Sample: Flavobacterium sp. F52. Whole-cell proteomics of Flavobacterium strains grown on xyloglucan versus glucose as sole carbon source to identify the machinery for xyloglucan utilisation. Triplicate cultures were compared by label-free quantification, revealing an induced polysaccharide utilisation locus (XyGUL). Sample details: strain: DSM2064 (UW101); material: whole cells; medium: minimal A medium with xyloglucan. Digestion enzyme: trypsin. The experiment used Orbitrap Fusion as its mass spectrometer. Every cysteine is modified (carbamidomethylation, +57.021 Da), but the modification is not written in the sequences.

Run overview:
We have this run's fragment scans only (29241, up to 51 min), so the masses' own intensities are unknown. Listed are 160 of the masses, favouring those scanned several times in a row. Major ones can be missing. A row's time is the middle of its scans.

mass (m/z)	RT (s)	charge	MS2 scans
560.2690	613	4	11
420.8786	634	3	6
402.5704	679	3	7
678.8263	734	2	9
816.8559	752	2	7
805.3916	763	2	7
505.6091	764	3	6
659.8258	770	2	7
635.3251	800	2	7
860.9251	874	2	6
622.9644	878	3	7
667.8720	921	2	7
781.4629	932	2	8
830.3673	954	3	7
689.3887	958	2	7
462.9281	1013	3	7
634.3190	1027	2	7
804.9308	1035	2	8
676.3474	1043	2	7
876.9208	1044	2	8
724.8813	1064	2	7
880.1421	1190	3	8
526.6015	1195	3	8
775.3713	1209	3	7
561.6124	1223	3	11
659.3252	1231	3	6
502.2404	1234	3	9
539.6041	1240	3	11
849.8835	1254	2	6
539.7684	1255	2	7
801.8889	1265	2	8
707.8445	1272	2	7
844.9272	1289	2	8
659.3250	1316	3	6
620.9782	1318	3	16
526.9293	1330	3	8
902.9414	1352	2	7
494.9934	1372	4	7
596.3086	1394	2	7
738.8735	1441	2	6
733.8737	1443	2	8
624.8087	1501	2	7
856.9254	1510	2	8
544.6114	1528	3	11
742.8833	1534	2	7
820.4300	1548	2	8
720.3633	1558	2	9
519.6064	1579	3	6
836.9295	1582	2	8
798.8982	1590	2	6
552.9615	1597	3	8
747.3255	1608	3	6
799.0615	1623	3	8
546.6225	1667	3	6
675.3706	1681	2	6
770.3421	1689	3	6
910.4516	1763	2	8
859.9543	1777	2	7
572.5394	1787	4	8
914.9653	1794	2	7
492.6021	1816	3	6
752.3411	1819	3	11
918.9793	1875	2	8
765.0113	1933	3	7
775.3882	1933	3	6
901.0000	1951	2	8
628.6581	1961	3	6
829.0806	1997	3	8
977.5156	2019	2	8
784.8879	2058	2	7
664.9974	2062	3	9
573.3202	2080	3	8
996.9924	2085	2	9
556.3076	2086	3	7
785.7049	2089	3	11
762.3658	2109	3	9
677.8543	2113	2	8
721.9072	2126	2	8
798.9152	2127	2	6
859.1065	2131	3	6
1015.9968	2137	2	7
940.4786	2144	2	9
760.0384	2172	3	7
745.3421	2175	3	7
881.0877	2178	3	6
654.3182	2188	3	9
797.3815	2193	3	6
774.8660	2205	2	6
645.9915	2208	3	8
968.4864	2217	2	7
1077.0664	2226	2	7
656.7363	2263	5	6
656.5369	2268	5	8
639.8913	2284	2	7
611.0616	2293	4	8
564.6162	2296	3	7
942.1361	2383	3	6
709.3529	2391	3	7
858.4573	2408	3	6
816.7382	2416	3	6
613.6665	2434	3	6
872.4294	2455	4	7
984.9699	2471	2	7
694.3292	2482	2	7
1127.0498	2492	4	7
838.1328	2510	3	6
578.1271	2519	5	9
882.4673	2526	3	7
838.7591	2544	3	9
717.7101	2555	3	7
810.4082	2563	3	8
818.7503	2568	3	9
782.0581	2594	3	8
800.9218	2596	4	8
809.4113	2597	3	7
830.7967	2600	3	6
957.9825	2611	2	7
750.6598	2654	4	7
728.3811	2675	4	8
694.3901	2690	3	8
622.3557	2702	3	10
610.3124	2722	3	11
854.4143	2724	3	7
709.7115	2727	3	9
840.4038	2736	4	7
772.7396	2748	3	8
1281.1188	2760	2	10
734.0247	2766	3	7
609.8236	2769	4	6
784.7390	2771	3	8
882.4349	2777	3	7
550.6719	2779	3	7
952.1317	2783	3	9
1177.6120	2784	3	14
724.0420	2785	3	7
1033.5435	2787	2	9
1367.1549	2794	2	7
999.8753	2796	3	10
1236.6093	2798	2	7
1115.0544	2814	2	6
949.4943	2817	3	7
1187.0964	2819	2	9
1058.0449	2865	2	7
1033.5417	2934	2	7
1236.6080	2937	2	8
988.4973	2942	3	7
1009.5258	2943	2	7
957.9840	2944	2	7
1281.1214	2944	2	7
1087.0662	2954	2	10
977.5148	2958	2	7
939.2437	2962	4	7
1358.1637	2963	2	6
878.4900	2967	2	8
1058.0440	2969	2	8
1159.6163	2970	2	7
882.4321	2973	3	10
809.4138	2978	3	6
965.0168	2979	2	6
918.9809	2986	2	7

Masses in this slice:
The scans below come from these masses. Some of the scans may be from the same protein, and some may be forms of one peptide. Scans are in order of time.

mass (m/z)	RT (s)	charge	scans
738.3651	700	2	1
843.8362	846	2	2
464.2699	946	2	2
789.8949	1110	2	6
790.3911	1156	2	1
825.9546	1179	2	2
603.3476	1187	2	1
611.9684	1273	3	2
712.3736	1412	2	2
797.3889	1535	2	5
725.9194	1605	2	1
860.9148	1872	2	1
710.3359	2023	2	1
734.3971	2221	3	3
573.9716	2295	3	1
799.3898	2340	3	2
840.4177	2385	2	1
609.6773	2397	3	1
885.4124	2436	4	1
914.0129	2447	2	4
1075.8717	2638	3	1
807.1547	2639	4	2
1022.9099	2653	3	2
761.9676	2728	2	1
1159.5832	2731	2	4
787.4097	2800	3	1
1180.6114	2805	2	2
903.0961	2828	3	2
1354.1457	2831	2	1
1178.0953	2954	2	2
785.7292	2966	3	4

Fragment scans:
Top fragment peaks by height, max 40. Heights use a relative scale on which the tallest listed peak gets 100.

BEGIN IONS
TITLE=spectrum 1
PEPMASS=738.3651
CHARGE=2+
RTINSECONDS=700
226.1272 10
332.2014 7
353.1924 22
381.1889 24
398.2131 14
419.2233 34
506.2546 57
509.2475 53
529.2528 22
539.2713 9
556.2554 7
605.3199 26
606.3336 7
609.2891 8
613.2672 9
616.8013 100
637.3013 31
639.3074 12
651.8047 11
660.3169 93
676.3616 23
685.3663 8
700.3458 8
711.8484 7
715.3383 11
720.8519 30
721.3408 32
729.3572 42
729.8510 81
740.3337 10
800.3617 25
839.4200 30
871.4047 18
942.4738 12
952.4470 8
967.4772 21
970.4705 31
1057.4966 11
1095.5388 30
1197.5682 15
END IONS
Peptide call: GVSHQQYAVSSANK
Estimated confidence: 99%
Source protein: Glutamyl-tRNA synthetase (SAMN02927916_0907, A0ABY0LCB3, Flavobacterium anhuiense)
Explained peaks:
m/z 616.8013: y11²⁺
m/z 660.3169: y12²⁺
m/z 729.8510: precursor-NH3²⁺
m/z 506.2546: y5
m/z 509.2475: b5
m/z 729.3572: precursor-H2O²⁺
m/z 419.2233: y4
m/z 637.3013: b6
m/z 970.4705: b9
m/z 839.4200: y8
m/z 1095.5388: y10
m/z 605.3199: y6
m/z 800.3617: b7
m/z 381.1889: b4
m/z 676.3616: y7
m/z 529.2528: b10²⁺
m/z 353.1924: a4
m/z 967.4772: y9
m/z 871.4047: b8
m/z 1197.5682: b12-H2O
m/z 942.4738: a9
m/z 1057.4966: b10
m/z 651.8047: y12-NH3²⁺
m/z 539.2713: y10-H2O²⁺
m/z 952.4470: b9-H2O

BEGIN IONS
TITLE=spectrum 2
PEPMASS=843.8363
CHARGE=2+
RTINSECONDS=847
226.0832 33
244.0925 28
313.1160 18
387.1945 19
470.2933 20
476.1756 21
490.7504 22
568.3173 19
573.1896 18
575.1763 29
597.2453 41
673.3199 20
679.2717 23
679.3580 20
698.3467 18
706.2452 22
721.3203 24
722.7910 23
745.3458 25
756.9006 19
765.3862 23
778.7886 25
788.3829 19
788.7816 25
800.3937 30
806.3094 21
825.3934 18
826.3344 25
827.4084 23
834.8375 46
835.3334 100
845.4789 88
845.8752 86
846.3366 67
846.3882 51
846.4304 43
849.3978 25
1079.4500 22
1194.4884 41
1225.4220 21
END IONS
Peptide call: NESYNDDSGQDDSLK
Estimated confidence: 90%
Source protein: ATP-dependent Clp protease ATP-binding subunit ClpC (clpC, A0AAC9CY99, Flavobacterium anhuiense)
Explained peaks:
m/z 835.3334: precursor-NH3²⁺
m/z 834.8375: precursor-H2O²⁺
m/z 597.2453: y11²⁺
m/z 226.0832: b2-H2O
m/z 244.0925: b2
m/z 745.3458: y7-NH3
m/z 849.3978: y8
m/z 1079.4500: y10
m/z 476.1756: b4-H2O
m/z 1225.4220: b11
m/z 313.1160: b3-H2O

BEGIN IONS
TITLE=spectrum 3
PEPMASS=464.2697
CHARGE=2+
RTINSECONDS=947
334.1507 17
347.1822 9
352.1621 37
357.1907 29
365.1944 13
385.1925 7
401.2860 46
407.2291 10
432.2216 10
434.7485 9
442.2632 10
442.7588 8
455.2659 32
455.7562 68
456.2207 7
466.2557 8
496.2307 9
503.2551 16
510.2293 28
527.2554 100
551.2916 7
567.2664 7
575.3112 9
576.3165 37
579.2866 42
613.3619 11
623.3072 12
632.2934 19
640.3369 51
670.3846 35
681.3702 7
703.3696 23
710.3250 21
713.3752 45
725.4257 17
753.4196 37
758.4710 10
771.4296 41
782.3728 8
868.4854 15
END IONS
Peptide call: RTGPDLLR
Estimated confidence: 99%
Source protein: cytochrome-c oxidase (BB050_00120, A0AAC9GHN1, Flavobacterium anhuiense)
Explained peaks:
m/z 527.2554: b5
m/z 455.7562: precursor-NH3²⁺
m/z 640.3369: b6
m/z 401.2860: y3
m/z 771.4296: y7
m/z 753.4196: b7
m/z 670.3846: y6
m/z 455.2659: precursor-H2O²⁺
m/z 510.2293: b5-NH3
m/z 725.4257: a7
m/z 623.3072: b6-NH3
m/z 613.3619: y5
Likely also present: DVHLNMAK/2 at m/z 464.24, with b3 352.1621, y5 576.3165, b5 579.2866, b6 710.3250, y6 713.3752

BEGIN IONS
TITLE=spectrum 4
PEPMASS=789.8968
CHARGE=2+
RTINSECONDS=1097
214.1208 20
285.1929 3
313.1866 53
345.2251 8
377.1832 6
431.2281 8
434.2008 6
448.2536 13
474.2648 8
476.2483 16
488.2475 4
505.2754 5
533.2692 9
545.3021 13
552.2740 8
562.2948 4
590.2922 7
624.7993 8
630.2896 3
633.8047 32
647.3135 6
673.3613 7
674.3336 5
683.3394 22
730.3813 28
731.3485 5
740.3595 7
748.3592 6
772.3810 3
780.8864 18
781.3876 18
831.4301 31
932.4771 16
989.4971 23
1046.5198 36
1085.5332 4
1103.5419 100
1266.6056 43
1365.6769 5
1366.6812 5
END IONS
Peptide call: VNVYGGGTTGQAEAVR
Estimated confidence: 99%
Source protein: Small ribosomal subunit protein uS9 (rpsI, A0A444VUA6, Flavobacterium anhuiense)
Explained peaks:
m/z 1103.5419: y12
m/z 313.1866: b3
m/z 1266.6056: y13
m/z 1046.5198: y11
m/z 633.8047: y13²⁺
m/z 831.4301: y8
m/z 730.3813: y7
m/z 989.4971: y10
m/z 683.3394: y14²⁺
m/z 214.1208: b2
m/z 781.3876: precursor-NH3²⁺
m/z 780.8864: precursor-H2O²⁺
m/z 932.4771: y9
m/z 476.2483: b4
m/z 545.3021: y5
m/z 448.2536: a4
m/z 533.2692: b5
m/z 345.2251: y3
m/z 624.7993: y13-H2O²⁺
m/z 552.2740: y12²⁺
m/z 474.2648: y4
m/z 673.3613: y6
m/z 740.3595: y15²⁺
m/z 590.2922: b6
m/z 748.3592: b8
m/z 377.1832: int. NVY
m/z 647.3135: b7
m/z 434.2008: int. NVYG
m/z 674.3336: y14-H2O²⁺
m/z 1366.6812: y14 M+1
m/z 1365.6769: y14
m/z 505.2754: a5
m/z 562.2948: a6
m/z 1085.5332: y12-H2O
m/z 285.1929: a3
m/z 630.2896: b7-NH3

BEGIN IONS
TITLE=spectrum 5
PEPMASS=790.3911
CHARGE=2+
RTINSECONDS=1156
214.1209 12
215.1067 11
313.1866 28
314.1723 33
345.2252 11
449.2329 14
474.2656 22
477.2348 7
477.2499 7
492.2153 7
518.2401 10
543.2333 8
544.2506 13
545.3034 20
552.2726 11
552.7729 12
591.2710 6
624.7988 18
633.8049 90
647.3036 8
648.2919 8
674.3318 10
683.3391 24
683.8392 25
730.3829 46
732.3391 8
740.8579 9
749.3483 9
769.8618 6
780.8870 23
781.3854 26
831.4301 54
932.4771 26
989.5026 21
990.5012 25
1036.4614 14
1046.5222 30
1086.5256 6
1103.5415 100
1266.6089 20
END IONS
Against scan 4, the neutral mass is about 0.99 Da heavier. Shared peaks include that scan's y9, y10, y11, y12, y12²⁺, y13, y13²⁺ and y14²⁺. Shifted by that mass: that scan's b2 to 215.1067, b3 to 314.1723, b4 to 477.2348, b6 to 591.2710, b7 to 648.2919.
Peptide call: VN(deam)VYGGGTTGQAEAVR
Estimated confidence: 95%
Source protein: Small ribosomal subunit protein uS9 (rpsI, A0A444VUA6, Flavobacterium anhuiense)
Explained peaks:
m/z 1103.5415: y12
m/z 633.8049: y13²⁺
m/z 831.4301: y8
m/z 730.3829: y7
m/z 314.1723: b3
m/z 1046.5222: y11
m/z 932.4771: y9
m/z 781.3854: precursor-H2O²⁺
m/z 990.5012: y10 M+1
m/z 683.8392: y14²⁺ M+1
m/z 683.3391: y14²⁺
m/z 474.2656: y4
m/z 989.5026: y10
m/z 545.3034: y5
m/z 1266.6089: y13
m/z 624.7988: y13-H2O²⁺
m/z 552.7729: y12²⁺ M+1
m/z 345.2252: y3
m/z 552.2726: y12²⁺
m/z 215.1067: b2
m/z 674.3318: y14-H2O²⁺
m/z 749.3483: b8
m/z 740.8579: y15²⁺
m/z 732.3391: y15-NH3²⁺
m/z 648.2919: b7
m/z 477.2348: b4
m/z 591.2710: b6
m/z 1086.5256: y12-NH3

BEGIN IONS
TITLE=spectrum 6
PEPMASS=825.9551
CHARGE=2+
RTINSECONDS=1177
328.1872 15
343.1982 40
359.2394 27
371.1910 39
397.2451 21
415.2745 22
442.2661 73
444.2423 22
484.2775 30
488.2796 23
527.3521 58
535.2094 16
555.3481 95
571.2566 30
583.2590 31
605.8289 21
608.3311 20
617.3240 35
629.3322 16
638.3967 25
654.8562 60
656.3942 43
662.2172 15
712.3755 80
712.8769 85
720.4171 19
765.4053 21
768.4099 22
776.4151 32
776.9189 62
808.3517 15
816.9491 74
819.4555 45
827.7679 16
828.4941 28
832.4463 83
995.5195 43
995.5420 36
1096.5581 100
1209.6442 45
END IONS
Peptide call: VKDVITYSKEEALR
Estimated confidence: 99%
Source protein: ATP-dependent Clp protease ATP-binding subunit ClpC (clpC, A0AAC9CY99, Flavobacterium anhuiense)
Explained peaks:
m/z 1096.5581: y9
m/z 555.3481: b5
m/z 712.8769: y12²⁺ M+1
m/z 832.4463: y7
m/z 712.3755: y12²⁺
m/z 816.9491: precursor-H2O²⁺
m/z 442.2661: b4
m/z 654.8562: y11²⁺
m/z 527.3521: a5
m/z 819.4555: b7
m/z 1209.6442: y10
m/z 995.5195: y8
m/z 656.3942: b6
m/z 343.1982: b3
m/z 617.3240: y5
m/z 776.4151: y13²⁺
m/z 359.2394: y3
m/z 638.3967: b6-H2O
m/z 488.2796: y4
m/z 328.1872: int. DVI

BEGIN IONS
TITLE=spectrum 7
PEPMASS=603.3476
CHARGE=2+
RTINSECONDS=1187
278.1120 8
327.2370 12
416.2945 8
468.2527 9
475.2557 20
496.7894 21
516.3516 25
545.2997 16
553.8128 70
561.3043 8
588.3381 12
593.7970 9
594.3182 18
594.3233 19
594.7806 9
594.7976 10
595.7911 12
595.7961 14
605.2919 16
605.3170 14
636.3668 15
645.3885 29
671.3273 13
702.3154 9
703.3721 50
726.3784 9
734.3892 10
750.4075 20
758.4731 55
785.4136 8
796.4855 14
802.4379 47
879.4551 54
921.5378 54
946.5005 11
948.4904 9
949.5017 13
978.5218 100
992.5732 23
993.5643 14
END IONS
Peptide call: VKVENYNVLK
Estimated confidence: 98%
Explained peaks:
m/z 978.5218: y8
m/z 553.8128: y9²⁺
m/z 879.4551: y7
m/z 750.4075: y6
m/z 545.2997: y9-NH3²⁺
m/z 636.3668: y5
m/z 327.2370: b3
m/z 946.5005: b8

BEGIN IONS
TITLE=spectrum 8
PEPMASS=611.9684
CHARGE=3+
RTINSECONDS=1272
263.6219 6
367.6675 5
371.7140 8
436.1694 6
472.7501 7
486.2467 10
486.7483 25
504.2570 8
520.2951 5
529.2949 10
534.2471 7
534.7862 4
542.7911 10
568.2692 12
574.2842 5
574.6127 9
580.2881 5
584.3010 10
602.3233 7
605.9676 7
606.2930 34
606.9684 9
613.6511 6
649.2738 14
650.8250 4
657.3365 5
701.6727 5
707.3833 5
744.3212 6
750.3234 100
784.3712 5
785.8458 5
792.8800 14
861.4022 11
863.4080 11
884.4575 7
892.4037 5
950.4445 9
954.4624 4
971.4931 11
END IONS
Peptide call: LHDKYLNSITDETER
Estimated confidence: 90%
Explained peaks:
m/z 750.3234: y6
m/z 606.2930: precursor-NH3³⁺
m/z 649.2738: y5
m/z 863.4080: y7
m/z 971.4931: b8
m/z 486.2467: b8²⁺
m/z 542.7911: b9²⁺
m/z 584.3010: b10-H2O²⁺
m/z 950.4445: y8
m/z 605.9676: precursor-H2O³⁺
m/z 534.2471: y4
m/z 884.4575: b7
m/z 580.2881: y10-H2O²⁺
m/z 657.3365: b5
m/z 954.4624: b8-NH3
m/z 650.8250: b11²⁺

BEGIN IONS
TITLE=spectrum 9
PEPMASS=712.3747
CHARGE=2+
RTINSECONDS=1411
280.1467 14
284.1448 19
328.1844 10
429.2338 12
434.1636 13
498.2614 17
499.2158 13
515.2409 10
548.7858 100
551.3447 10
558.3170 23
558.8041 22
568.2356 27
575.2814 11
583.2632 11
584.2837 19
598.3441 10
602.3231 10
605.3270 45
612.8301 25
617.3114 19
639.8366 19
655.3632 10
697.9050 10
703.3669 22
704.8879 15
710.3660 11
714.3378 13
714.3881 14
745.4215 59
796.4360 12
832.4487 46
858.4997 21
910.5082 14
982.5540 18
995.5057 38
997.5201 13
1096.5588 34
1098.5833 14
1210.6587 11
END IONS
Against scan 6, this peptide measures about 227.16 Da lighter. The peaks in common include scan 6's y7, y8 and y9. Shifted by that mass: that scan's b5 to 328.1844 (b3 here), b6 to 429.2338 (b4 here).
Peptide call: DVITYSKEEALR
Estimated confidence: 90%
Source protein: ATP-dependent Clp protease ATP-binding subunit ClpC (clpC, A0AAC9CY99, Flavobacterium anhuiense)
Explained peaks:
m/z 548.7858: y9²⁺
m/z 745.4215: y6
m/z 832.4487: y7
m/z 605.3270: y10²⁺
m/z 995.5057: y8
m/z 1096.5588: y9
m/z 703.3669: precursor-H2O²⁺
m/z 498.2614: y8²⁺
m/z 429.2338: b4
m/z 328.1844: b3

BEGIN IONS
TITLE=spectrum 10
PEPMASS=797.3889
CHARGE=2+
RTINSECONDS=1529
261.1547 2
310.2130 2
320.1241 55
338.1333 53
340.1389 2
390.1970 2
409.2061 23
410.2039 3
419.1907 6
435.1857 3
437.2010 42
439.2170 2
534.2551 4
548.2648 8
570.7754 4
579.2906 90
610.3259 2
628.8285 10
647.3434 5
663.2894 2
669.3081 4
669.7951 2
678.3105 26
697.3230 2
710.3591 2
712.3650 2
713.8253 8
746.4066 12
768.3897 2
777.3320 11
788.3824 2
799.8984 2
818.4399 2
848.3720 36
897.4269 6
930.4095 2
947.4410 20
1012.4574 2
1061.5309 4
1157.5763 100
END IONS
Peptide call: SSYVPLVANDSAENK
Estimated confidence: 99%
Explained peaks:
m/z 1157.5763: y11
m/z 579.2906: y11²⁺
m/z 320.1241: b3-H2O
m/z 338.1333: b3
m/z 437.2010: b4
m/z 848.3720: y8
m/z 409.2061: a4
m/z 947.4410: y9
m/z 746.4066: b7
m/z 777.3320: y7
m/z 628.8285: y12²⁺
m/z 548.2648: y5
m/z 419.1907: b4-H2O
m/z 647.3434: b6
m/z 534.2551: b5
m/z 570.7754: y11-NH3²⁺
m/z 663.2894: y6
m/z 788.3824: precursor-H2O²⁺
m/z 390.1970: y3
m/z 261.1547: y2
m/z 310.2130: int. VPL
m/z 930.4095: y9-NH3
m/z 710.3591: y13²⁺

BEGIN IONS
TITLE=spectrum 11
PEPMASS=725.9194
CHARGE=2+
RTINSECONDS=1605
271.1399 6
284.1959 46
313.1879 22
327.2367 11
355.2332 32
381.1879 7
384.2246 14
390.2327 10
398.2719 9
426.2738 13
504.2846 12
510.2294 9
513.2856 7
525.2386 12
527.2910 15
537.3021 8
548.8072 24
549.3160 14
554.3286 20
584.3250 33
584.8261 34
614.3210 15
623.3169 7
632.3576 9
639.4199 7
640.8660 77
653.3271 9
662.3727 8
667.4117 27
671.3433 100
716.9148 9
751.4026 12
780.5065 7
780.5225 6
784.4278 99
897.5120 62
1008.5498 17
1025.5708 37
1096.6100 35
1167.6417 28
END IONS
Peptide call: GILAAQIIGSHDKK
Estimated confidence: 99%
Source protein: N5-carboxyaminoimidazole ribonucleotide mutase (purE, A0A444VWL5, Flavobacterium anhuiense)
Explained peaks:
m/z 671.3433: y6
m/z 784.4278: y7
m/z 640.8660: y12²⁺
m/z 897.5120: y8
m/z 284.1959: b3
m/z 1025.5708: y9
m/z 1096.6100: y10
m/z 584.8261: y11²⁺ M+1
m/z 584.3250: y11²⁺
m/z 355.2332: b4
m/z 1167.6417: y11
m/z 667.4117: b7
m/z 548.8072: y10²⁺
m/z 313.1879: int. AQI
m/z 554.3286: b6
m/z 1008.5498: y9-NH3
m/z 614.3210: y5
m/z 527.2910: y4
m/z 384.2246: int. LAAQ
m/z 426.2738: b5
m/z 504.2846: y9-H2O²⁺
m/z 327.2367: a4
m/z 390.2327: y3
m/z 632.3576: y12-NH3²⁺
m/z 398.2719: a5
m/z 716.9148: precursor-H2O²⁺
m/z 653.3271: y6-H2O
m/z 537.3021: b6-NH3
m/z 639.4199: a7
m/z 513.2856: y9²⁺
m/z 381.1879: int. HDK
m/z 271.1399: int. AAQ

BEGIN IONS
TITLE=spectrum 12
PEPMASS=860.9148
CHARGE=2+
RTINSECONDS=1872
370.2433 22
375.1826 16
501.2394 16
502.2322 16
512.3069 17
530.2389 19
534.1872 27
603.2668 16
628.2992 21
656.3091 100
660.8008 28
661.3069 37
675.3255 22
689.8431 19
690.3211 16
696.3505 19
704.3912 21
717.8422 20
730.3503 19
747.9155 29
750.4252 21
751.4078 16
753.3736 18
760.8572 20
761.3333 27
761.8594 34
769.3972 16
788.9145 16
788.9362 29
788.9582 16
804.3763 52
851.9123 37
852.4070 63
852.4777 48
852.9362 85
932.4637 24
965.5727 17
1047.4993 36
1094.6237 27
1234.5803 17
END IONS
Peptide call: ISSLSWDYIHTQDR
Estimated confidence: 99%
Explained peaks:
m/z 656.3091: y5
m/z 852.4070: precursor-NH3²⁺
m/z 804.3763: y13²⁺
m/z 851.9123: precursor-H2O²⁺
m/z 661.3069: y10²⁺ M+1
m/z 1047.4993: y8
m/z 660.8008: y10²⁺
m/z 932.4637: y7
m/z 760.8572: y12²⁺
m/z 501.2394: y4-H2O
m/z 769.3972: y6
m/z 502.2322: y4-NH3

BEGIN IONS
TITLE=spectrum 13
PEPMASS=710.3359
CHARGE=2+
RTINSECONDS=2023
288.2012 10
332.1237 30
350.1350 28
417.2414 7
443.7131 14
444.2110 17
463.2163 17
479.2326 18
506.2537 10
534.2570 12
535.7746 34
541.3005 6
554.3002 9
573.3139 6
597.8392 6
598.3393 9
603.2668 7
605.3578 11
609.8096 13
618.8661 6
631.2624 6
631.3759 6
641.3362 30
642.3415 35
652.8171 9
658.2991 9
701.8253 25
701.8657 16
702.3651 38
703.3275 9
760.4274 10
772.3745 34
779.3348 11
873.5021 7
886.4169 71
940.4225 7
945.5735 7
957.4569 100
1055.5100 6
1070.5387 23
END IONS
Peptide call: DSFLANMSHEIR
Estimated confidence: 98%
Source protein: Sensory/regulatory protein RpfC (luxQ, A0AAC9GK09, Flavobacterium anhuiense)
Explained peaks:
m/z 957.4569: y8
m/z 886.4169: y7
m/z 535.7746: y9²⁺
m/z 772.3745: y6
m/z 641.3362: y5
m/z 332.1237: b3-H2O
m/z 350.1350: b3
m/z 701.8253: precursor-NH3²⁺
m/z 1070.5387: y9
m/z 479.2326: y8²⁺
m/z 463.2163: b4
m/z 443.7131: y7²⁺
m/z 534.2570: b5
m/z 779.3348: b7
m/z 288.2012: y2
m/z 554.3002: y4
m/z 652.8171: y11²⁺
m/z 417.2414: y3
m/z 940.4225: y8-NH3
m/z 631.2624: b6-NH3

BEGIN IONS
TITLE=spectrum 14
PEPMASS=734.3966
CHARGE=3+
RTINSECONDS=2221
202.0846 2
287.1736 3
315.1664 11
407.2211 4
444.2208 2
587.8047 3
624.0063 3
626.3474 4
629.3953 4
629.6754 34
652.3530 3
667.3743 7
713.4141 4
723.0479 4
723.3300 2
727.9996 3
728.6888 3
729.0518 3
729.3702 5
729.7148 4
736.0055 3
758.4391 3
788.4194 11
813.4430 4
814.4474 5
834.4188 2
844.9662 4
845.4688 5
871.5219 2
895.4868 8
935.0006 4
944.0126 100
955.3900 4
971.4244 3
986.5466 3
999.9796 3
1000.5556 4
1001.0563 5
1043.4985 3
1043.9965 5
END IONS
Peptide call: SNIPTISSVKPYTPLELEGR
Estimated confidence: 90%
Source protein: cytochrome-c oxidase (BB050_00120, A0AAC9GHN1, Flavobacterium anhuiense)
Explained peaks:
m/z 944.0126: y17²⁺
m/z 629.6754: y17³⁺
m/z 788.4194: y14²⁺
m/z 315.1664: b3
m/z 895.4868: y16²⁺
m/z 667.3743: y18³⁺
m/z 845.4688: y15²⁺ M+1
m/z 1001.0563: y18²⁺ M+1
m/z 626.3474: b6
m/z 935.0006: y17-H2O²⁺
m/z 407.2211: y7²⁺
m/z 1000.5556: y18²⁺
m/z 813.4430: y7
m/z 844.9662: y15²⁺
m/z 587.8047: y10²⁺
m/z 287.1736: a3
m/z 202.0846: b2

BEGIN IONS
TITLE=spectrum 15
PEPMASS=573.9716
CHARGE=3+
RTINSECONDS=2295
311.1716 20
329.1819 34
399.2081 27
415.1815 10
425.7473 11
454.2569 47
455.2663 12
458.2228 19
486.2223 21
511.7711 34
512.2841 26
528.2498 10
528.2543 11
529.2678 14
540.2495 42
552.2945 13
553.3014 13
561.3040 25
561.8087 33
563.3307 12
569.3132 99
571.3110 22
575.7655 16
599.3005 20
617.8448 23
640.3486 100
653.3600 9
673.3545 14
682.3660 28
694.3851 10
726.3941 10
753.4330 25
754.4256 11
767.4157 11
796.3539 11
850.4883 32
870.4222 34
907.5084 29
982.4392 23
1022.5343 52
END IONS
Peptide call: AN(deam)GLEIVDGPLAGLHSR
Estimated confidence: 98%
Source protein: Thiol peroxidase (tpx, A0ABY0LL41, Flavobacterium anhuiense)
Explained peaks:
m/z 640.3486: y6
m/z 569.3132: y5
m/z 1022.5343: y10
m/z 454.2569: y9²⁺
m/z 870.4222: b9
m/z 511.7711: y10²⁺
m/z 561.8087: y11²⁺ M+1
m/z 850.4883: y8
m/z 907.5084: y9
m/z 682.3660: y13²⁺
m/z 399.2081: y3
m/z 753.4330: y7
m/z 561.3040: y11²⁺
m/z 617.8448: y12²⁺
m/z 486.2223: b5
m/z 599.3005: b6
m/z 458.2228: a5
m/z 673.3545: y13-H2O²⁺
m/z 767.4157: y15²⁺
m/z 425.7473: y8²⁺
m/z 415.1815: int. N(deam)GLE

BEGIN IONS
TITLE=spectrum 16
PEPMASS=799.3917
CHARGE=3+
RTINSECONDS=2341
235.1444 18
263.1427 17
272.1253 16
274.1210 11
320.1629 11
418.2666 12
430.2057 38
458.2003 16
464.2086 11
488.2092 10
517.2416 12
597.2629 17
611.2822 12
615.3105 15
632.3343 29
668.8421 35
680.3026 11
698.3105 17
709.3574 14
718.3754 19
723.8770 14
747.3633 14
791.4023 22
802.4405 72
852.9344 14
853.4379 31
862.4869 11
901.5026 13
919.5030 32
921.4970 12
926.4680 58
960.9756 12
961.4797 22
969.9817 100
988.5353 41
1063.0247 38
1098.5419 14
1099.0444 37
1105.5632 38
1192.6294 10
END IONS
Peptide call: AEAWSFDADKAVGEGTTLEALSK
Estimated confidence: 90%
Explained peaks:
m/z 969.9817: y19²⁺
m/z 926.4680: y18²⁺
m/z 1063.0247: y20²⁺
m/z 1105.5632: y11
m/z 430.2057: a4
m/z 919.5030: y9
m/z 961.4797: y19-NH3²⁺
m/z 458.2003: b4
m/z 272.1253: b3
m/z 1098.5419: y21²⁺
m/z 852.9344: y17²⁺
m/z 901.5026: y9-H2O
m/z 418.2666: y4
m/z 960.9756: y19-H2O²⁺
m/z 862.4869: y8
Likely also present: YVGSGFSVGLQGSVNK/2 at m/z 799.91, with b6 611.2822, y6 632.3343, b7 698.3105, y8 802.4405, y10 988.5353, y12 1192.6294

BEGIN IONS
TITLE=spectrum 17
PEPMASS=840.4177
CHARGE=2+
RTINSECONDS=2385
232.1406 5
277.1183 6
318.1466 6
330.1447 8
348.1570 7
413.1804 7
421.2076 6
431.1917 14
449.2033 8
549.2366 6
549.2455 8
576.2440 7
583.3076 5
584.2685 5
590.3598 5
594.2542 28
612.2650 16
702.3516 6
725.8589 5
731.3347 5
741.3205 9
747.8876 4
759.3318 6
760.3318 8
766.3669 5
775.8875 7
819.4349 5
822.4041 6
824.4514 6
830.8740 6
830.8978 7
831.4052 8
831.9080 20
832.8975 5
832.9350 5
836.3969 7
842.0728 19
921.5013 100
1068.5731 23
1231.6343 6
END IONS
Peptide call: EFATYFPTATLQYK
Estimated confidence: 98%
Source protein: Small ribosomal subunit protein uS9 (rpsI, A0A444VUA6, Flavobacterium anhuiense)
Explained peaks:
m/z 921.5013: y8
m/z 594.2542: b5-H2O
m/z 1068.5731: y9
m/z 831.9080: precursor-NH3²⁺
m/z 612.2650: b5
m/z 431.1917: b4-H2O
m/z 741.3205: b6-H2O
m/z 831.4052: precursor-H2O²⁺
m/z 330.1447: b3-H2O
m/z 449.2033: b4
m/z 348.1570: b3
m/z 759.3318: b6
m/z 1231.6343: y10
m/z 421.2076: y3-NH3
m/z 277.1183: b2
m/z 824.4514: y7
m/z 584.2685: a5
m/z 731.3347: a6

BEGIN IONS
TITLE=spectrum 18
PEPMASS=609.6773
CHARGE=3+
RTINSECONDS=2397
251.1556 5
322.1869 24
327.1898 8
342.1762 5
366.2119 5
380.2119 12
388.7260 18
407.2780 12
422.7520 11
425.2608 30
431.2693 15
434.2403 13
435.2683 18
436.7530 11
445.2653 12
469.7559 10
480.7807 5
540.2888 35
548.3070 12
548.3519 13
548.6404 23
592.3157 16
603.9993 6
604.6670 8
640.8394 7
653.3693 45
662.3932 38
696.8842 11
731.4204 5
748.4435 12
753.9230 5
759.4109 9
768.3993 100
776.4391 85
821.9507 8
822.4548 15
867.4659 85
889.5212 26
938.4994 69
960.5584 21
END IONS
Peptide call: AIHILNNLAVDLDHLR
Estimated confidence: 99%
Source protein: ATP-dependent Clp protease ATP-binding subunit ClpC (clpC, A0AAC9CY99, Flavobacterium anhuiense)
Explained peaks:
m/z 768.3993: y6
m/z 776.4391: b7
m/z 867.4659: y7
m/z 938.4994: y8
m/z 653.3693: y5
m/z 662.3932: b6
m/z 540.2888: y4
m/z 425.2608: y3
m/z 889.5212: b8
m/z 322.1869: b3
m/z 548.6404: y14³⁺ M+1
m/z 960.5584: b9
m/z 435.2683: b4
m/z 388.7260: b7²⁺
m/z 822.4548: y14²⁺ M+1
m/z 548.3519: b5
m/z 434.2403: y7²⁺
m/z 548.3070: y14³⁺
m/z 445.2653: b8²⁺
m/z 407.2780: a4
m/z 380.2119: b7-NH3²⁺
m/z 748.4435: a7
m/z 696.8842: y12²⁺
m/z 436.7530: b8-NH3²⁺
m/z 469.7559: y8²⁺
m/z 759.4109: b7-NH3
m/z 821.9507: y14²⁺
m/z 327.1898: y5²⁺
m/z 603.9993: precursor-NH3³⁺
m/z 480.7807: b9²⁺
m/z 342.1762: int. LNN

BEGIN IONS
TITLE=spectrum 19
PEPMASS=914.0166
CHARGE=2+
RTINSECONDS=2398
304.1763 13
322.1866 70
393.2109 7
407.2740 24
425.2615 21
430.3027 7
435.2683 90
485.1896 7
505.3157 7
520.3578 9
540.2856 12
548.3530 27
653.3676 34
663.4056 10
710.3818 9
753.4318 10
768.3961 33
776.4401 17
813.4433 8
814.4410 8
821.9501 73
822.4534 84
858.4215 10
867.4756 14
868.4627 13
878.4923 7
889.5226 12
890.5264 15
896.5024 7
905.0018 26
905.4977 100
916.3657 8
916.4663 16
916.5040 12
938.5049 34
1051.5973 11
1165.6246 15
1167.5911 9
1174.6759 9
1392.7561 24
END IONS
The same neutral mass as scan 18, at another charge and at about the same time. The peaks in common include that scan's b8, y3, y4, y5, y6, y7, y8 and y14²⁺.
Peptide call: AIHILNNLAVDLDHLR
Estimated confidence: 99%
Source protein: ATP-dependent Clp protease ATP-binding subunit ClpC (clpC, A0AAC9CY99, Flavobacterium anhuiense)
Explained peaks:
m/z 905.4977: precursor-NH3²⁺
m/z 435.2683: b4
m/z 822.4534: y14²⁺ M+1
m/z 821.9501: y14²⁺
m/z 322.1866: b3
m/z 938.5049: y8
m/z 653.3676: y5
m/z 768.3961: y6
m/z 548.3530: b5
m/z 905.0018: precursor-H2O²⁺
m/z 407.2740: a4
m/z 1392.7561: y12
m/z 425.2615: y3
m/z 776.4401: b7
m/z 1165.6246: y10
m/z 867.4756: y7
m/z 304.1763: b3-H2O
m/z 889.5226: b8
m/z 540.2856: y4
m/z 1051.5973: y9
m/z 753.4318: y13²⁺
m/z 520.3578: a5
m/z 813.4433: y14-NH3²⁺
m/z 878.4923: y15²⁺

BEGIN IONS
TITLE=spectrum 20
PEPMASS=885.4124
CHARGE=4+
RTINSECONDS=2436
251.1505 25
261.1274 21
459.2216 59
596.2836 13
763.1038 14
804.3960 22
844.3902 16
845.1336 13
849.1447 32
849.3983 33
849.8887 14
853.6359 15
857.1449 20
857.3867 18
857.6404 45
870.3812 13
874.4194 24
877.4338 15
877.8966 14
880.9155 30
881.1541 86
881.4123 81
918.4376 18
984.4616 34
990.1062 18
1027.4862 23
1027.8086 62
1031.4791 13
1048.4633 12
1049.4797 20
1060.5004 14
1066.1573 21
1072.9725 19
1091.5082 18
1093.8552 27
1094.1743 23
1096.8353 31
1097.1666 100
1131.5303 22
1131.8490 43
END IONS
Peptide call: IHSGDEIMMDLKDDSQELSVEIHKAEEPTNQ
Estimated confidence: 60%
Other contenders: something else 40%
Source protein: a variant or close relative of ATP-dependent Clp protease ATP-binding subunit ClpC (clpC, A0AAC9CY99, Flavobacterium anhuiense), if the peptide is right
Explained peaks:
m/z 1097.1666: y29³⁺ M+1
m/z 881.1541: precursor-NH3⁴⁺
m/z 881.4123: precursor-NH3⁴⁺ M+1
m/z 459.2216: y4
m/z 984.4616: b26³⁺
m/z 1096.8353: y29³⁺
m/z 880.9155: precursor-H2O⁴⁺
m/z 251.1505: b2
m/z 1027.4862: y18²⁺
m/z 1131.5303: b30³⁺
m/z 857.1449: y30⁴⁺
m/z 1072.9725: b19²⁺

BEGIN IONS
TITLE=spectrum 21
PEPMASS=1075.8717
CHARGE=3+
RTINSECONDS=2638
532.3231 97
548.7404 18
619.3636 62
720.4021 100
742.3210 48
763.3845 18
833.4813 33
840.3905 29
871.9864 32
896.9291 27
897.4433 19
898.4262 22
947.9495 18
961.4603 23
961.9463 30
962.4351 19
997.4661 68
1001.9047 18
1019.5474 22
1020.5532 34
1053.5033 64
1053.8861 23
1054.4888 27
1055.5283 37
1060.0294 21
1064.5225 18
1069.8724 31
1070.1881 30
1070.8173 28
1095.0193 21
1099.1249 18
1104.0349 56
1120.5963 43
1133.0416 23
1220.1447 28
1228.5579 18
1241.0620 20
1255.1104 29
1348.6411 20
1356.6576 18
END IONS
Peptide call: ATAKDWDDLHDNTPVIEAITGEITSPLFR
Estimated confidence: 90%
Explained peaks:
m/z 720.4021: y6
m/z 532.3231: y4
m/z 1053.5033: b19²⁺
m/z 619.3636: y5
m/z 1104.0349: b20²⁺
m/z 742.3210: b13²⁺
m/z 1120.5963: y10
m/z 833.4813: y7
m/z 871.9864: y16²⁺
m/z 1069.8724: precursor-H2O³⁺
m/z 1070.1881: precursor-NH3³⁺
m/z 840.3905: b15²⁺
m/z 896.9291: b16²⁺
m/z 961.4603: b17²⁺
m/z 1019.5474: y9
m/z 1095.0193: b20-H2O²⁺

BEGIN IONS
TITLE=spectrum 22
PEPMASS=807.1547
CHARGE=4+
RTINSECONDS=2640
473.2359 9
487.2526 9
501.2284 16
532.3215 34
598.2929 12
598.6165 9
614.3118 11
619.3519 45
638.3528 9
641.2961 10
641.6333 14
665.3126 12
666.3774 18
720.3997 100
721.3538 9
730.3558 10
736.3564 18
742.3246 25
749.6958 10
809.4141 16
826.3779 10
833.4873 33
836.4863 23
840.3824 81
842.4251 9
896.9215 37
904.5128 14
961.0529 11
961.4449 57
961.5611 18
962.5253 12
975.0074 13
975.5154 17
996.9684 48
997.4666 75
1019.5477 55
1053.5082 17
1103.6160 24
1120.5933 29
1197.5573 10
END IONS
Same neutral mass as scan 21, at another charge and at about the same time. The peaks in common include that scan's b17²⁺, b19²⁺, y4, y5, y6, y7, y9 and y10.
Peptide call: ATAKDWDDLHDNTPVIEAITGEITSPLFR
Estimated confidence: 90%
Explained peaks:
m/z 720.3997: y6
m/z 840.3824: b15²⁺
m/z 997.4666: b18²⁺ M+1
m/z 961.4449: b17²⁺
m/z 1019.5477: y9
m/z 996.9684: b18²⁺
m/z 619.3519: y5
m/z 896.9215: b16²⁺
m/z 532.3215: y4
m/z 833.4873: y7
m/z 1120.5933: y10
m/z 742.3246: b13²⁺
m/z 736.3564: b20³⁺
m/z 1053.5082: b19²⁺
m/z 641.6333: b17³⁺ M+1
m/z 598.2929: b16³⁺
m/z 962.5253: y8
m/z 641.2961: b17³⁺
m/z 487.2526: b5
Likely also present: SQGDIILDKPLYELGITGIFTK/3 at m/z 807.78, with b5 501.2284, b6 614.3118, y6 666.3774, y8 836.4863, b8 842.4251

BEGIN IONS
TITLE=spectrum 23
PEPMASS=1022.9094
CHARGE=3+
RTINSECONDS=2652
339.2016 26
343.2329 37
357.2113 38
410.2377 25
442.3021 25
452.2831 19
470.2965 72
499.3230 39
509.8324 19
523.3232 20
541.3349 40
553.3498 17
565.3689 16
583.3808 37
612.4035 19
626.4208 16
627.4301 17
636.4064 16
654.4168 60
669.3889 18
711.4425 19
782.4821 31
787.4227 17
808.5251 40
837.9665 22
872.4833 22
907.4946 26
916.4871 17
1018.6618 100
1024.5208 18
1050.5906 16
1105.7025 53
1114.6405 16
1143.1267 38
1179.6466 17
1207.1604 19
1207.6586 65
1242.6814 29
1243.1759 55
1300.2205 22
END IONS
Peptide call: GISVIIAGAGGAAHLPGMVASMSPLPVIGVPVK
Estimated confidence: 99%
Source protein: N5-carboxyaminoimidazole ribonucleotide mutase (purE, A0A444VWL5, Flavobacterium anhuiense)
Explained peaks:
m/z 1018.6618: y10
m/z 470.2965: b5
m/z 654.4168: b7
m/z 1243.1759: y27²⁺ M+1
m/z 1105.7025: y11
m/z 808.5251: y8
m/z 499.3230: y5
m/z 357.2113: b4
m/z 1143.1267: y24²⁺
m/z 343.2329: y3
m/z 583.3808: b6
m/z 782.4821: b9
m/z 1242.6814: y27²⁺
m/z 339.2016: b4-H2O
m/z 442.3021: y4
m/z 872.4833: b20²⁺
m/z 711.4425: b8
m/z 509.8324: y10²⁺
m/z 452.2831: b5-H2O
m/z 612.4035: y6
m/z 1207.1604: y26²⁺
m/z 553.3498: y11²⁺
m/z 787.4227: b18²⁺
m/z 565.3689: b6-H2O
m/z 636.4064: b7-H2O
m/z 1050.5906: y21²⁺
m/z 626.4208: a7

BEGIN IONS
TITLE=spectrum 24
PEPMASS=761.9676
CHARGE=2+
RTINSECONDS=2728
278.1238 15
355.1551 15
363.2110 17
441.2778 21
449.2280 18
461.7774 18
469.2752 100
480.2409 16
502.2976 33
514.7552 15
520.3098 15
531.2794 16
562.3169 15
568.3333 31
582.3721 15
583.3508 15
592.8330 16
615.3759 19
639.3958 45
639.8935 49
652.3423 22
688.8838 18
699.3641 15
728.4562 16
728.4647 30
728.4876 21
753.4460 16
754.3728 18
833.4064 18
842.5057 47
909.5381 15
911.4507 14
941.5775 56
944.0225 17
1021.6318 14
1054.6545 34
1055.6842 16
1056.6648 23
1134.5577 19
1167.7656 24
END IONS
Peptide call: LNQILVNLIGNALK
Estimated confidence: 99%
Source protein: Sensory/regulatory protein RpfC (luxQ, A0AAC9GK09, Flavobacterium anhuiense)
Explained peaks:
m/z 469.2752: b4
m/z 941.5775: y9
m/z 639.8935: y12-NH3²⁺
m/z 842.5057: y8
m/z 1054.6545: y10
m/z 502.2976: y5
m/z 728.4647: y7
m/z 1167.7656: y11
m/z 441.2778: a4
m/z 615.3759: y6
m/z 753.4460: precursor-NH3²⁺
m/z 582.3721: b5
m/z 1021.6318: b9

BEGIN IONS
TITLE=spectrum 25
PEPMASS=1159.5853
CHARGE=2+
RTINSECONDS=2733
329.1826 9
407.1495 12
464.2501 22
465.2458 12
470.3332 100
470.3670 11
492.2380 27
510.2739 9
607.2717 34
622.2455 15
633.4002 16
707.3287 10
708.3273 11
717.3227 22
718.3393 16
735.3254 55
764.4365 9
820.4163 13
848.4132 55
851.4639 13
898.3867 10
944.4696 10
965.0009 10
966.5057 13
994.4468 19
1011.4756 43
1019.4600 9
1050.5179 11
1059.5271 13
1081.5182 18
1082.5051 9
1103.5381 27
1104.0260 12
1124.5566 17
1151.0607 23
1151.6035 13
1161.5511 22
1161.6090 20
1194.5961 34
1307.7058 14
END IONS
Peptide call: ISQYDGALYLLDDSMYPLLK
Estimated confidence: 99%
Explained peaks:
m/z 470.3332: y4
m/z 735.3254: b7
m/z 848.4132: b8
m/z 1011.4756: b9
m/z 607.2717: b5
m/z 1194.5961: y10
m/z 492.2380: b4
m/z 1151.0607: precursor-NH3²⁺
m/z 464.2501: a4
m/z 717.3227: b7-H2O
m/z 994.4468: b9-NH3
m/z 1081.5182: y9
m/z 1124.5566: b10
m/z 633.4002: y5
m/z 1307.7058: y11
m/z 820.4163: a8
m/z 966.5057: y8
m/z 1059.5271: y18²⁺
m/z 851.4639: y7
m/z 1050.5179: y18-H2O²⁺
m/z 764.4365: y6
m/z 329.1826: b3

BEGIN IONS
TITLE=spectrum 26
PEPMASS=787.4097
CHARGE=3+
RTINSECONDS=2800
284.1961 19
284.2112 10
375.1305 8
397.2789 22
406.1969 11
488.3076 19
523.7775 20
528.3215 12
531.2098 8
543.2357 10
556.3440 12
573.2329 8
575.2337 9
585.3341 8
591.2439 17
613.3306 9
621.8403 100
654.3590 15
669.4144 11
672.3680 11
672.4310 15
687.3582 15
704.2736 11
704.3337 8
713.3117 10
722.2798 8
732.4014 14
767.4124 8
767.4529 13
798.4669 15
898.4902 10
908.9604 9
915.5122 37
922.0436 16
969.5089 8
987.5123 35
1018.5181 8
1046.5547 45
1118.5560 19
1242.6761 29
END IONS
Peptide call: VAIIMGSISDMPVMQDAIDILK
Estimated confidence: 99%
Source protein: N5-carboxyaminoimidazole ribonucleotide mutase (purE, A0A444VWL5, Flavobacterium anhuiense)
Explained peaks:
m/z 621.8403: y11²⁺
m/z 1046.5547: y9
m/z 915.5122: y8
m/z 987.5123: b10
m/z 1242.6761: y11
m/z 397.2789: b4
m/z 523.7775: y9²⁺
m/z 284.1961: b3
m/z 488.3076: y4
m/z 1118.5560: b11
m/z 687.3582: y12²⁺
m/z 654.3590: b7-H2O
m/z 672.4310: y6
m/z 767.4529: b8-H2O
m/z 528.3215: b5
m/z 672.3680: b7
m/z 898.4902: y8-NH3
m/z 613.3306: y11-NH3²⁺
m/z 969.5089: b10-H2O
m/z 375.1305: int. MQD
m/z 585.3341: b6

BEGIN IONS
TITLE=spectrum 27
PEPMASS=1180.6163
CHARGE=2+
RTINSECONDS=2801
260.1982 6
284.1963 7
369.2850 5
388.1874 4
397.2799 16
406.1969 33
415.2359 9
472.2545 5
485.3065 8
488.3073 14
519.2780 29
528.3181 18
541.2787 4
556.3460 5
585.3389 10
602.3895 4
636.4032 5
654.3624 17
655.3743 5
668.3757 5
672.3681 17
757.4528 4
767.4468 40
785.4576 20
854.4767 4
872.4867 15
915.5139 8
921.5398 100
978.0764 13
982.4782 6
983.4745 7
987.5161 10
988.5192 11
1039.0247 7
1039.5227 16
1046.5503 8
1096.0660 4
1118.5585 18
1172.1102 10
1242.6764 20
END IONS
The same neutral mass as scan 26, in a different charge state and at about the same time. Shared peaks include that scan's b6, b7, b10, b11, y4, y8, y9 and y11.
Peptide call: VAIIMGSISDMPVMQDAIDILK
Estimated confidence: 99%
Source protein: N5-carboxyaminoimidazole ribonucleotide mutase (purE, A0A444VWL5, Flavobacterium anhuiense)
Explained peaks:
m/z 767.4468: b8-H2O
m/z 785.4576: b8
m/z 1242.6764: y11
m/z 528.3181: b5
m/z 1118.5585: b11
m/z 672.3681: b7
m/z 654.3624: b7-H2O
m/z 1039.5227: y19²⁺ M+1
m/z 397.2799: b4
m/z 872.4867: b9
m/z 488.3073: y4
m/z 988.5192: b10 M+1
m/z 585.3389: b6
m/z 987.5161: b10
m/z 1172.1102: precursor-NH3²⁺
m/z 415.2359: int. IIMG
m/z 1046.5503: y9
m/z 915.5139: y8
m/z 1039.0247: y19²⁺
m/z 284.1963: b3
m/z 982.4782: y18²⁺
m/z 260.1982: y2
m/z 369.2850: a4
m/z 854.4767: b9-H2O

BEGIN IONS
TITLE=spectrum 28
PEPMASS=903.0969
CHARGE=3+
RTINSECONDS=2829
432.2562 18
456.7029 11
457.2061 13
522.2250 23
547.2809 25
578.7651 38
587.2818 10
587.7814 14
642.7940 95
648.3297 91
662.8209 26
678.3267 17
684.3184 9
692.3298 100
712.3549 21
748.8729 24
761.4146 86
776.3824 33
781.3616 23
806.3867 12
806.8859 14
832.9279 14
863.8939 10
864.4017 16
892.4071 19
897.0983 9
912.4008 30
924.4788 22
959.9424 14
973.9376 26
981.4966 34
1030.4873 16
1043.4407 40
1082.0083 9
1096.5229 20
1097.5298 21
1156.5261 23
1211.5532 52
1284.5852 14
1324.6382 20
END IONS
Peptide call: AHPDVFNMMLQVLDDGYLTDSLGR
Estimated confidence: 99%
Source protein: ATP-dependent Clp protease ATP-binding subunit ClpC (clpC, A0AAC9CY99, Flavobacterium anhuiense)
Explained peaks:
m/z 692.3298: b12²⁺
m/z 642.7940: b11²⁺
m/z 648.3297: y6
m/z 761.4146: y7
m/z 1211.5532: y11
m/z 1043.4407: b9
m/z 578.7651: b10²⁺
m/z 981.4966: y9
m/z 776.3824: y14²⁺
m/z 912.4008: b8
m/z 973.9376: b17²⁺
m/z 662.8209: y12²⁺
m/z 547.2809: y5
m/z 748.8729: b13²⁺
m/z 1156.5261: b10
m/z 522.2250: b9²⁺
m/z 781.3616: b7
m/z 924.4788: y8
m/z 1097.5298: y10 M+1
m/z 712.3549: y13²⁺
m/z 1324.6382: y12
m/z 1096.5229: y10
m/z 892.4071: b16²⁺
m/z 432.2562: y4
m/z 1030.4873: b18²⁺
m/z 864.4017: b15²⁺ M+1
m/z 806.8859: b14²⁺ M+1
m/z 1284.5852: b11
m/z 832.9279: y15²⁺
m/z 457.2061: b8²⁺ M+1
m/z 806.3867: b14²⁺
m/z 456.7029: b8²⁺
m/z 863.8939: b15²⁺
m/z 897.0983: precursor-H2O³⁺

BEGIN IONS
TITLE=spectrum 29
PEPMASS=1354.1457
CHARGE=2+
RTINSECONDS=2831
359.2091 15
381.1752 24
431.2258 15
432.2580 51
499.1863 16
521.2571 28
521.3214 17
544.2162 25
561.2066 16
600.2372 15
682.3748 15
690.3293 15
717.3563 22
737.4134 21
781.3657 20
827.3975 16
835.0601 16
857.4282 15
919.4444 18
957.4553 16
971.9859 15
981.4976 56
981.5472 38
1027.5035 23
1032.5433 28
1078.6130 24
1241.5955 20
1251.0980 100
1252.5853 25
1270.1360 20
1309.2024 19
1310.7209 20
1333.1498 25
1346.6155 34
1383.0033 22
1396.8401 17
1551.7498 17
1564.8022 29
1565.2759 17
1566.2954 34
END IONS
The same neutral mass as scan 28, at another charge and at about the same time. The peaks in common include that scan's b7, y4 and y9.
Peptide call: AHPDVFNMMLQVLDDGYLTDSLGR
Estimated confidence: 60%
Other contenders: something else 40%
Source protein: ATP-dependent Clp protease ATP-binding subunit ClpC (clpC, A0AAC9CY99, Flavobacterium anhuiense), if the peptide is right
Explained peaks:
m/z 981.4976: y9
m/z 432.2580: y4
m/z 781.3657: b7
m/z 1241.5955: y22-NH3²⁺
m/z 1551.7498: y14

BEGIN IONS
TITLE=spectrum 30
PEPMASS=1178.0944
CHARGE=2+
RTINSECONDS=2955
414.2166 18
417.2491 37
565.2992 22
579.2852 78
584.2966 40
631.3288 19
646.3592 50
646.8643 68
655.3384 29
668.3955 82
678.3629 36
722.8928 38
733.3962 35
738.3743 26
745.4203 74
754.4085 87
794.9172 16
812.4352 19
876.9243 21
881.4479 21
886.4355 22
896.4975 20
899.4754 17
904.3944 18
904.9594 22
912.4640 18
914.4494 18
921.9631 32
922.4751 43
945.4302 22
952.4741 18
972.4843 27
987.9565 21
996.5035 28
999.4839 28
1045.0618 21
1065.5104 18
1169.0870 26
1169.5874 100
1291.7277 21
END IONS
Peptide call: ILDNQAVGTSTFLDTTVEFQR
Estimated confidence: 90%
Explained peaks:
m/z 1169.5874: precursor-NH3²⁺
m/z 754.4085: b7
m/z 579.2852: y4
m/z 584.2966: b5
m/z 678.3629: y5
m/z 655.3384: b6
m/z 1169.0870: precursor-H2O²⁺
m/z 886.4355: y16²⁺
m/z 912.4640: b9

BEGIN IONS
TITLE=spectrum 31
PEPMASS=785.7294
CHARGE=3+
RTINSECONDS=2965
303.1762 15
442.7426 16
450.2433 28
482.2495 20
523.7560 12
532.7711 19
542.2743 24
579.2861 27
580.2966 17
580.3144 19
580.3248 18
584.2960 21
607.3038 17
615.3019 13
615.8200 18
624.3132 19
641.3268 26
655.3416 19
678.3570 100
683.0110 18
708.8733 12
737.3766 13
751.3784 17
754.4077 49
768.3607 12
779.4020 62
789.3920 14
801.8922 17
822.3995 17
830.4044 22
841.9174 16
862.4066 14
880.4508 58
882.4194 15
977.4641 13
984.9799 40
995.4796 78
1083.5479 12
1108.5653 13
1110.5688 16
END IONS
Same neutral mass as scan 30, in a different charge state and at about the same time. Shared peaks include scan 30's b5, b6, b7, y4 and y5.
Peptide call: ILDNQAVGTSTFLDTTVEFQR
Estimated confidence: 99%
Explained peaks:
m/z 678.3570: y5
m/z 995.4796: y8
m/z 779.4020: y6
m/z 880.4508: y7
m/z 754.4077: b7
m/z 450.2433: y3
m/z 579.2861: y4
m/z 584.2960: b5
m/z 655.3416: b6
m/z 841.9174: y15-H2O²⁺
m/z 303.1762: y2
m/z 737.3766: b7-NH3
m/z 1108.5653: y9
m/z 977.4641: y8-H2O

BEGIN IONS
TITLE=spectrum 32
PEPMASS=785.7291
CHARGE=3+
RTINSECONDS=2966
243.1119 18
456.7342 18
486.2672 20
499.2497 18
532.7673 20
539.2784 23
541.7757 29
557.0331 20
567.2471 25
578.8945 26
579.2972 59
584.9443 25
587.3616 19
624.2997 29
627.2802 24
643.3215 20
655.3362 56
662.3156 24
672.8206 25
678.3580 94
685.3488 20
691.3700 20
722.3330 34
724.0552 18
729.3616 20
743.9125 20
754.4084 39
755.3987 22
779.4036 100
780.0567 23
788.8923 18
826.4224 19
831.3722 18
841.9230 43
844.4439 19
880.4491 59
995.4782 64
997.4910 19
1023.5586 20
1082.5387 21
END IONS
The same precursor as scan 31 and at about the same time. Recurring here: that scan's b6, b7, y4, y5, y6, y7 and y8.
Peptide call: ILDNQAVGTSTFLDTTVEFQR
Estimated confidence: 90%
Explained peaks:
m/z 779.4036: y6
m/z 678.3580: y5
m/z 995.4782: y8
m/z 579.2972: y4
m/z 880.4491: y7
m/z 655.3362: b6
m/z 841.9230: y15-H2O²⁺
m/z 754.4084: b7
m/z 780.0567: precursor-NH3³⁺
m/z 1082.5387: b11-H2O

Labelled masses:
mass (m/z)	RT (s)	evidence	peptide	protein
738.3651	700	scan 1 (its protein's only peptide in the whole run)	GVSHQQYAVSSANK	Glutamyl-tRNA synthetase (A0ABY0LCB3) (rests on one peptide)
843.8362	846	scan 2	NESYNDDSGQDDSLK	clpC
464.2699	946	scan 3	RTGPDLLR	cytochrome-c oxidase (A0AAC9GHN1)
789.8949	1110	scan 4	VNVYGGGTTGQAEAVR	rpsI
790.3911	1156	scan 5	VN(deam)VYGGGTTGQAEAVR	rpsI
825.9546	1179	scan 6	VKDVITYSKEEALR	clpC
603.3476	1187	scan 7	VKVENYNVLK	-
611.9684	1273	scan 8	LHDKYLNSITDETER	-
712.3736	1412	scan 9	DVITYSKEEALR	clpC
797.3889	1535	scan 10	SSYVPLVANDSAENK	-
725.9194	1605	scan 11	GILAAQIIGSHDKK	purE
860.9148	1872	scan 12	ISSLSWDYIHTQDR	-
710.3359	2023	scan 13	DSFLANMSHEIR	luxQ
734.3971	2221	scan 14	SNIPTISSVKPYTPLELEGR	cytochrome-c oxidase (A0AAC9GHN1)
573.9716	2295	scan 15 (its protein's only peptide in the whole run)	AN(deam)GLEIVDGPLAGLHSR	tpx (rests on one peptide)
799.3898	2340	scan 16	AEAWSFDADKAVGEGTTLEALSK	-
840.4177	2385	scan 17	EFATYFPTATLQYK	rpsI
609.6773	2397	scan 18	AIHILNNLAVDLDHLR	clpC
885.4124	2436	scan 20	IHSGDEIMMDLKDDSQELSVEIHKAEEPTNQ (uncertain)	a variant or close relative of clpC, if the peptide is right
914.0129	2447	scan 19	AIHILNNLAVDLDHLR	clpC
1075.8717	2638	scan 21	ATAKDWDDLHDNTPVIEAITGEITSPLFR	-
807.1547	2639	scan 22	ATAKDWDDLHDNTPVIEAITGEITSPLFR	-
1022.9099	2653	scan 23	GISVIIAGAGGAAHLPGMVASMSPLPVIGVPVK	purE
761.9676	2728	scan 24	LNQILVNLIGNALK	luxQ
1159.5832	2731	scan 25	ISQYDGALYLLDDSMYPLLK	-
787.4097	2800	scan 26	VAIIMGSISDMPVMQDAIDILK	purE
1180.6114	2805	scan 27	VAIIMGSISDMPVMQDAIDILK	purE
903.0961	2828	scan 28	AHPDVFNMMLQVLDDGYLTDSLGR	clpC
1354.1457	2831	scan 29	AHPDVFNMMLQVLDDGYLTDSLGR (uncertain)	clpC, if the peptide is right
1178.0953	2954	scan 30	ILDNQAVGTSTFLDTTVEFQR	-
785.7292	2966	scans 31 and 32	ILDNQAVGTSTFLDTTVEFQR	-

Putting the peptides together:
- Scans 2, 6, 9, 18, 19 and 28: 5 peptides of ATP-dependent Clp protease ATP-binding subunit ClpC (clpC, A0AAC9CY99, Flavobacterium anhuiense). These scans cover residues 9-22, 45-60, 159-173 and 652-675 of its 848 residues. Scans 20 and 29 may belong here too.
- Scans 3 and 14: 2 peptides of cytochrome-c oxidase (BB050_00120, A0AAC9GHN1, Flavobacterium anhuiense). These scans cover residues 522-541 and 588-595 of its 728 residues.
- Scans 4, 5 and 17: 2 peptides of Small ribosomal subunit protein uS9 (rpsI, A0A444VUA6, Flavobacterium anhuiense). These scans cover residues 32-45 and 63-78 of its 128 residues.
- Scans 11, 23, 26 and 27: 3 peptides of N5-carboxyaminoimidazole ribonucleotide mutase (purE, A0A444VWL5, Flavobacterium anhuiense). These scans cover residues 4-25, 56-88 and 123-136 of its 161 residues.
- Scans 13 and 24: 2 peptides of Sensory/regulatory protein RpfC (luxQ, A0AAC9GK09, Flavobacterium anhuiense). These scans cover residues 183-194 and 297-310 of its 661 residues.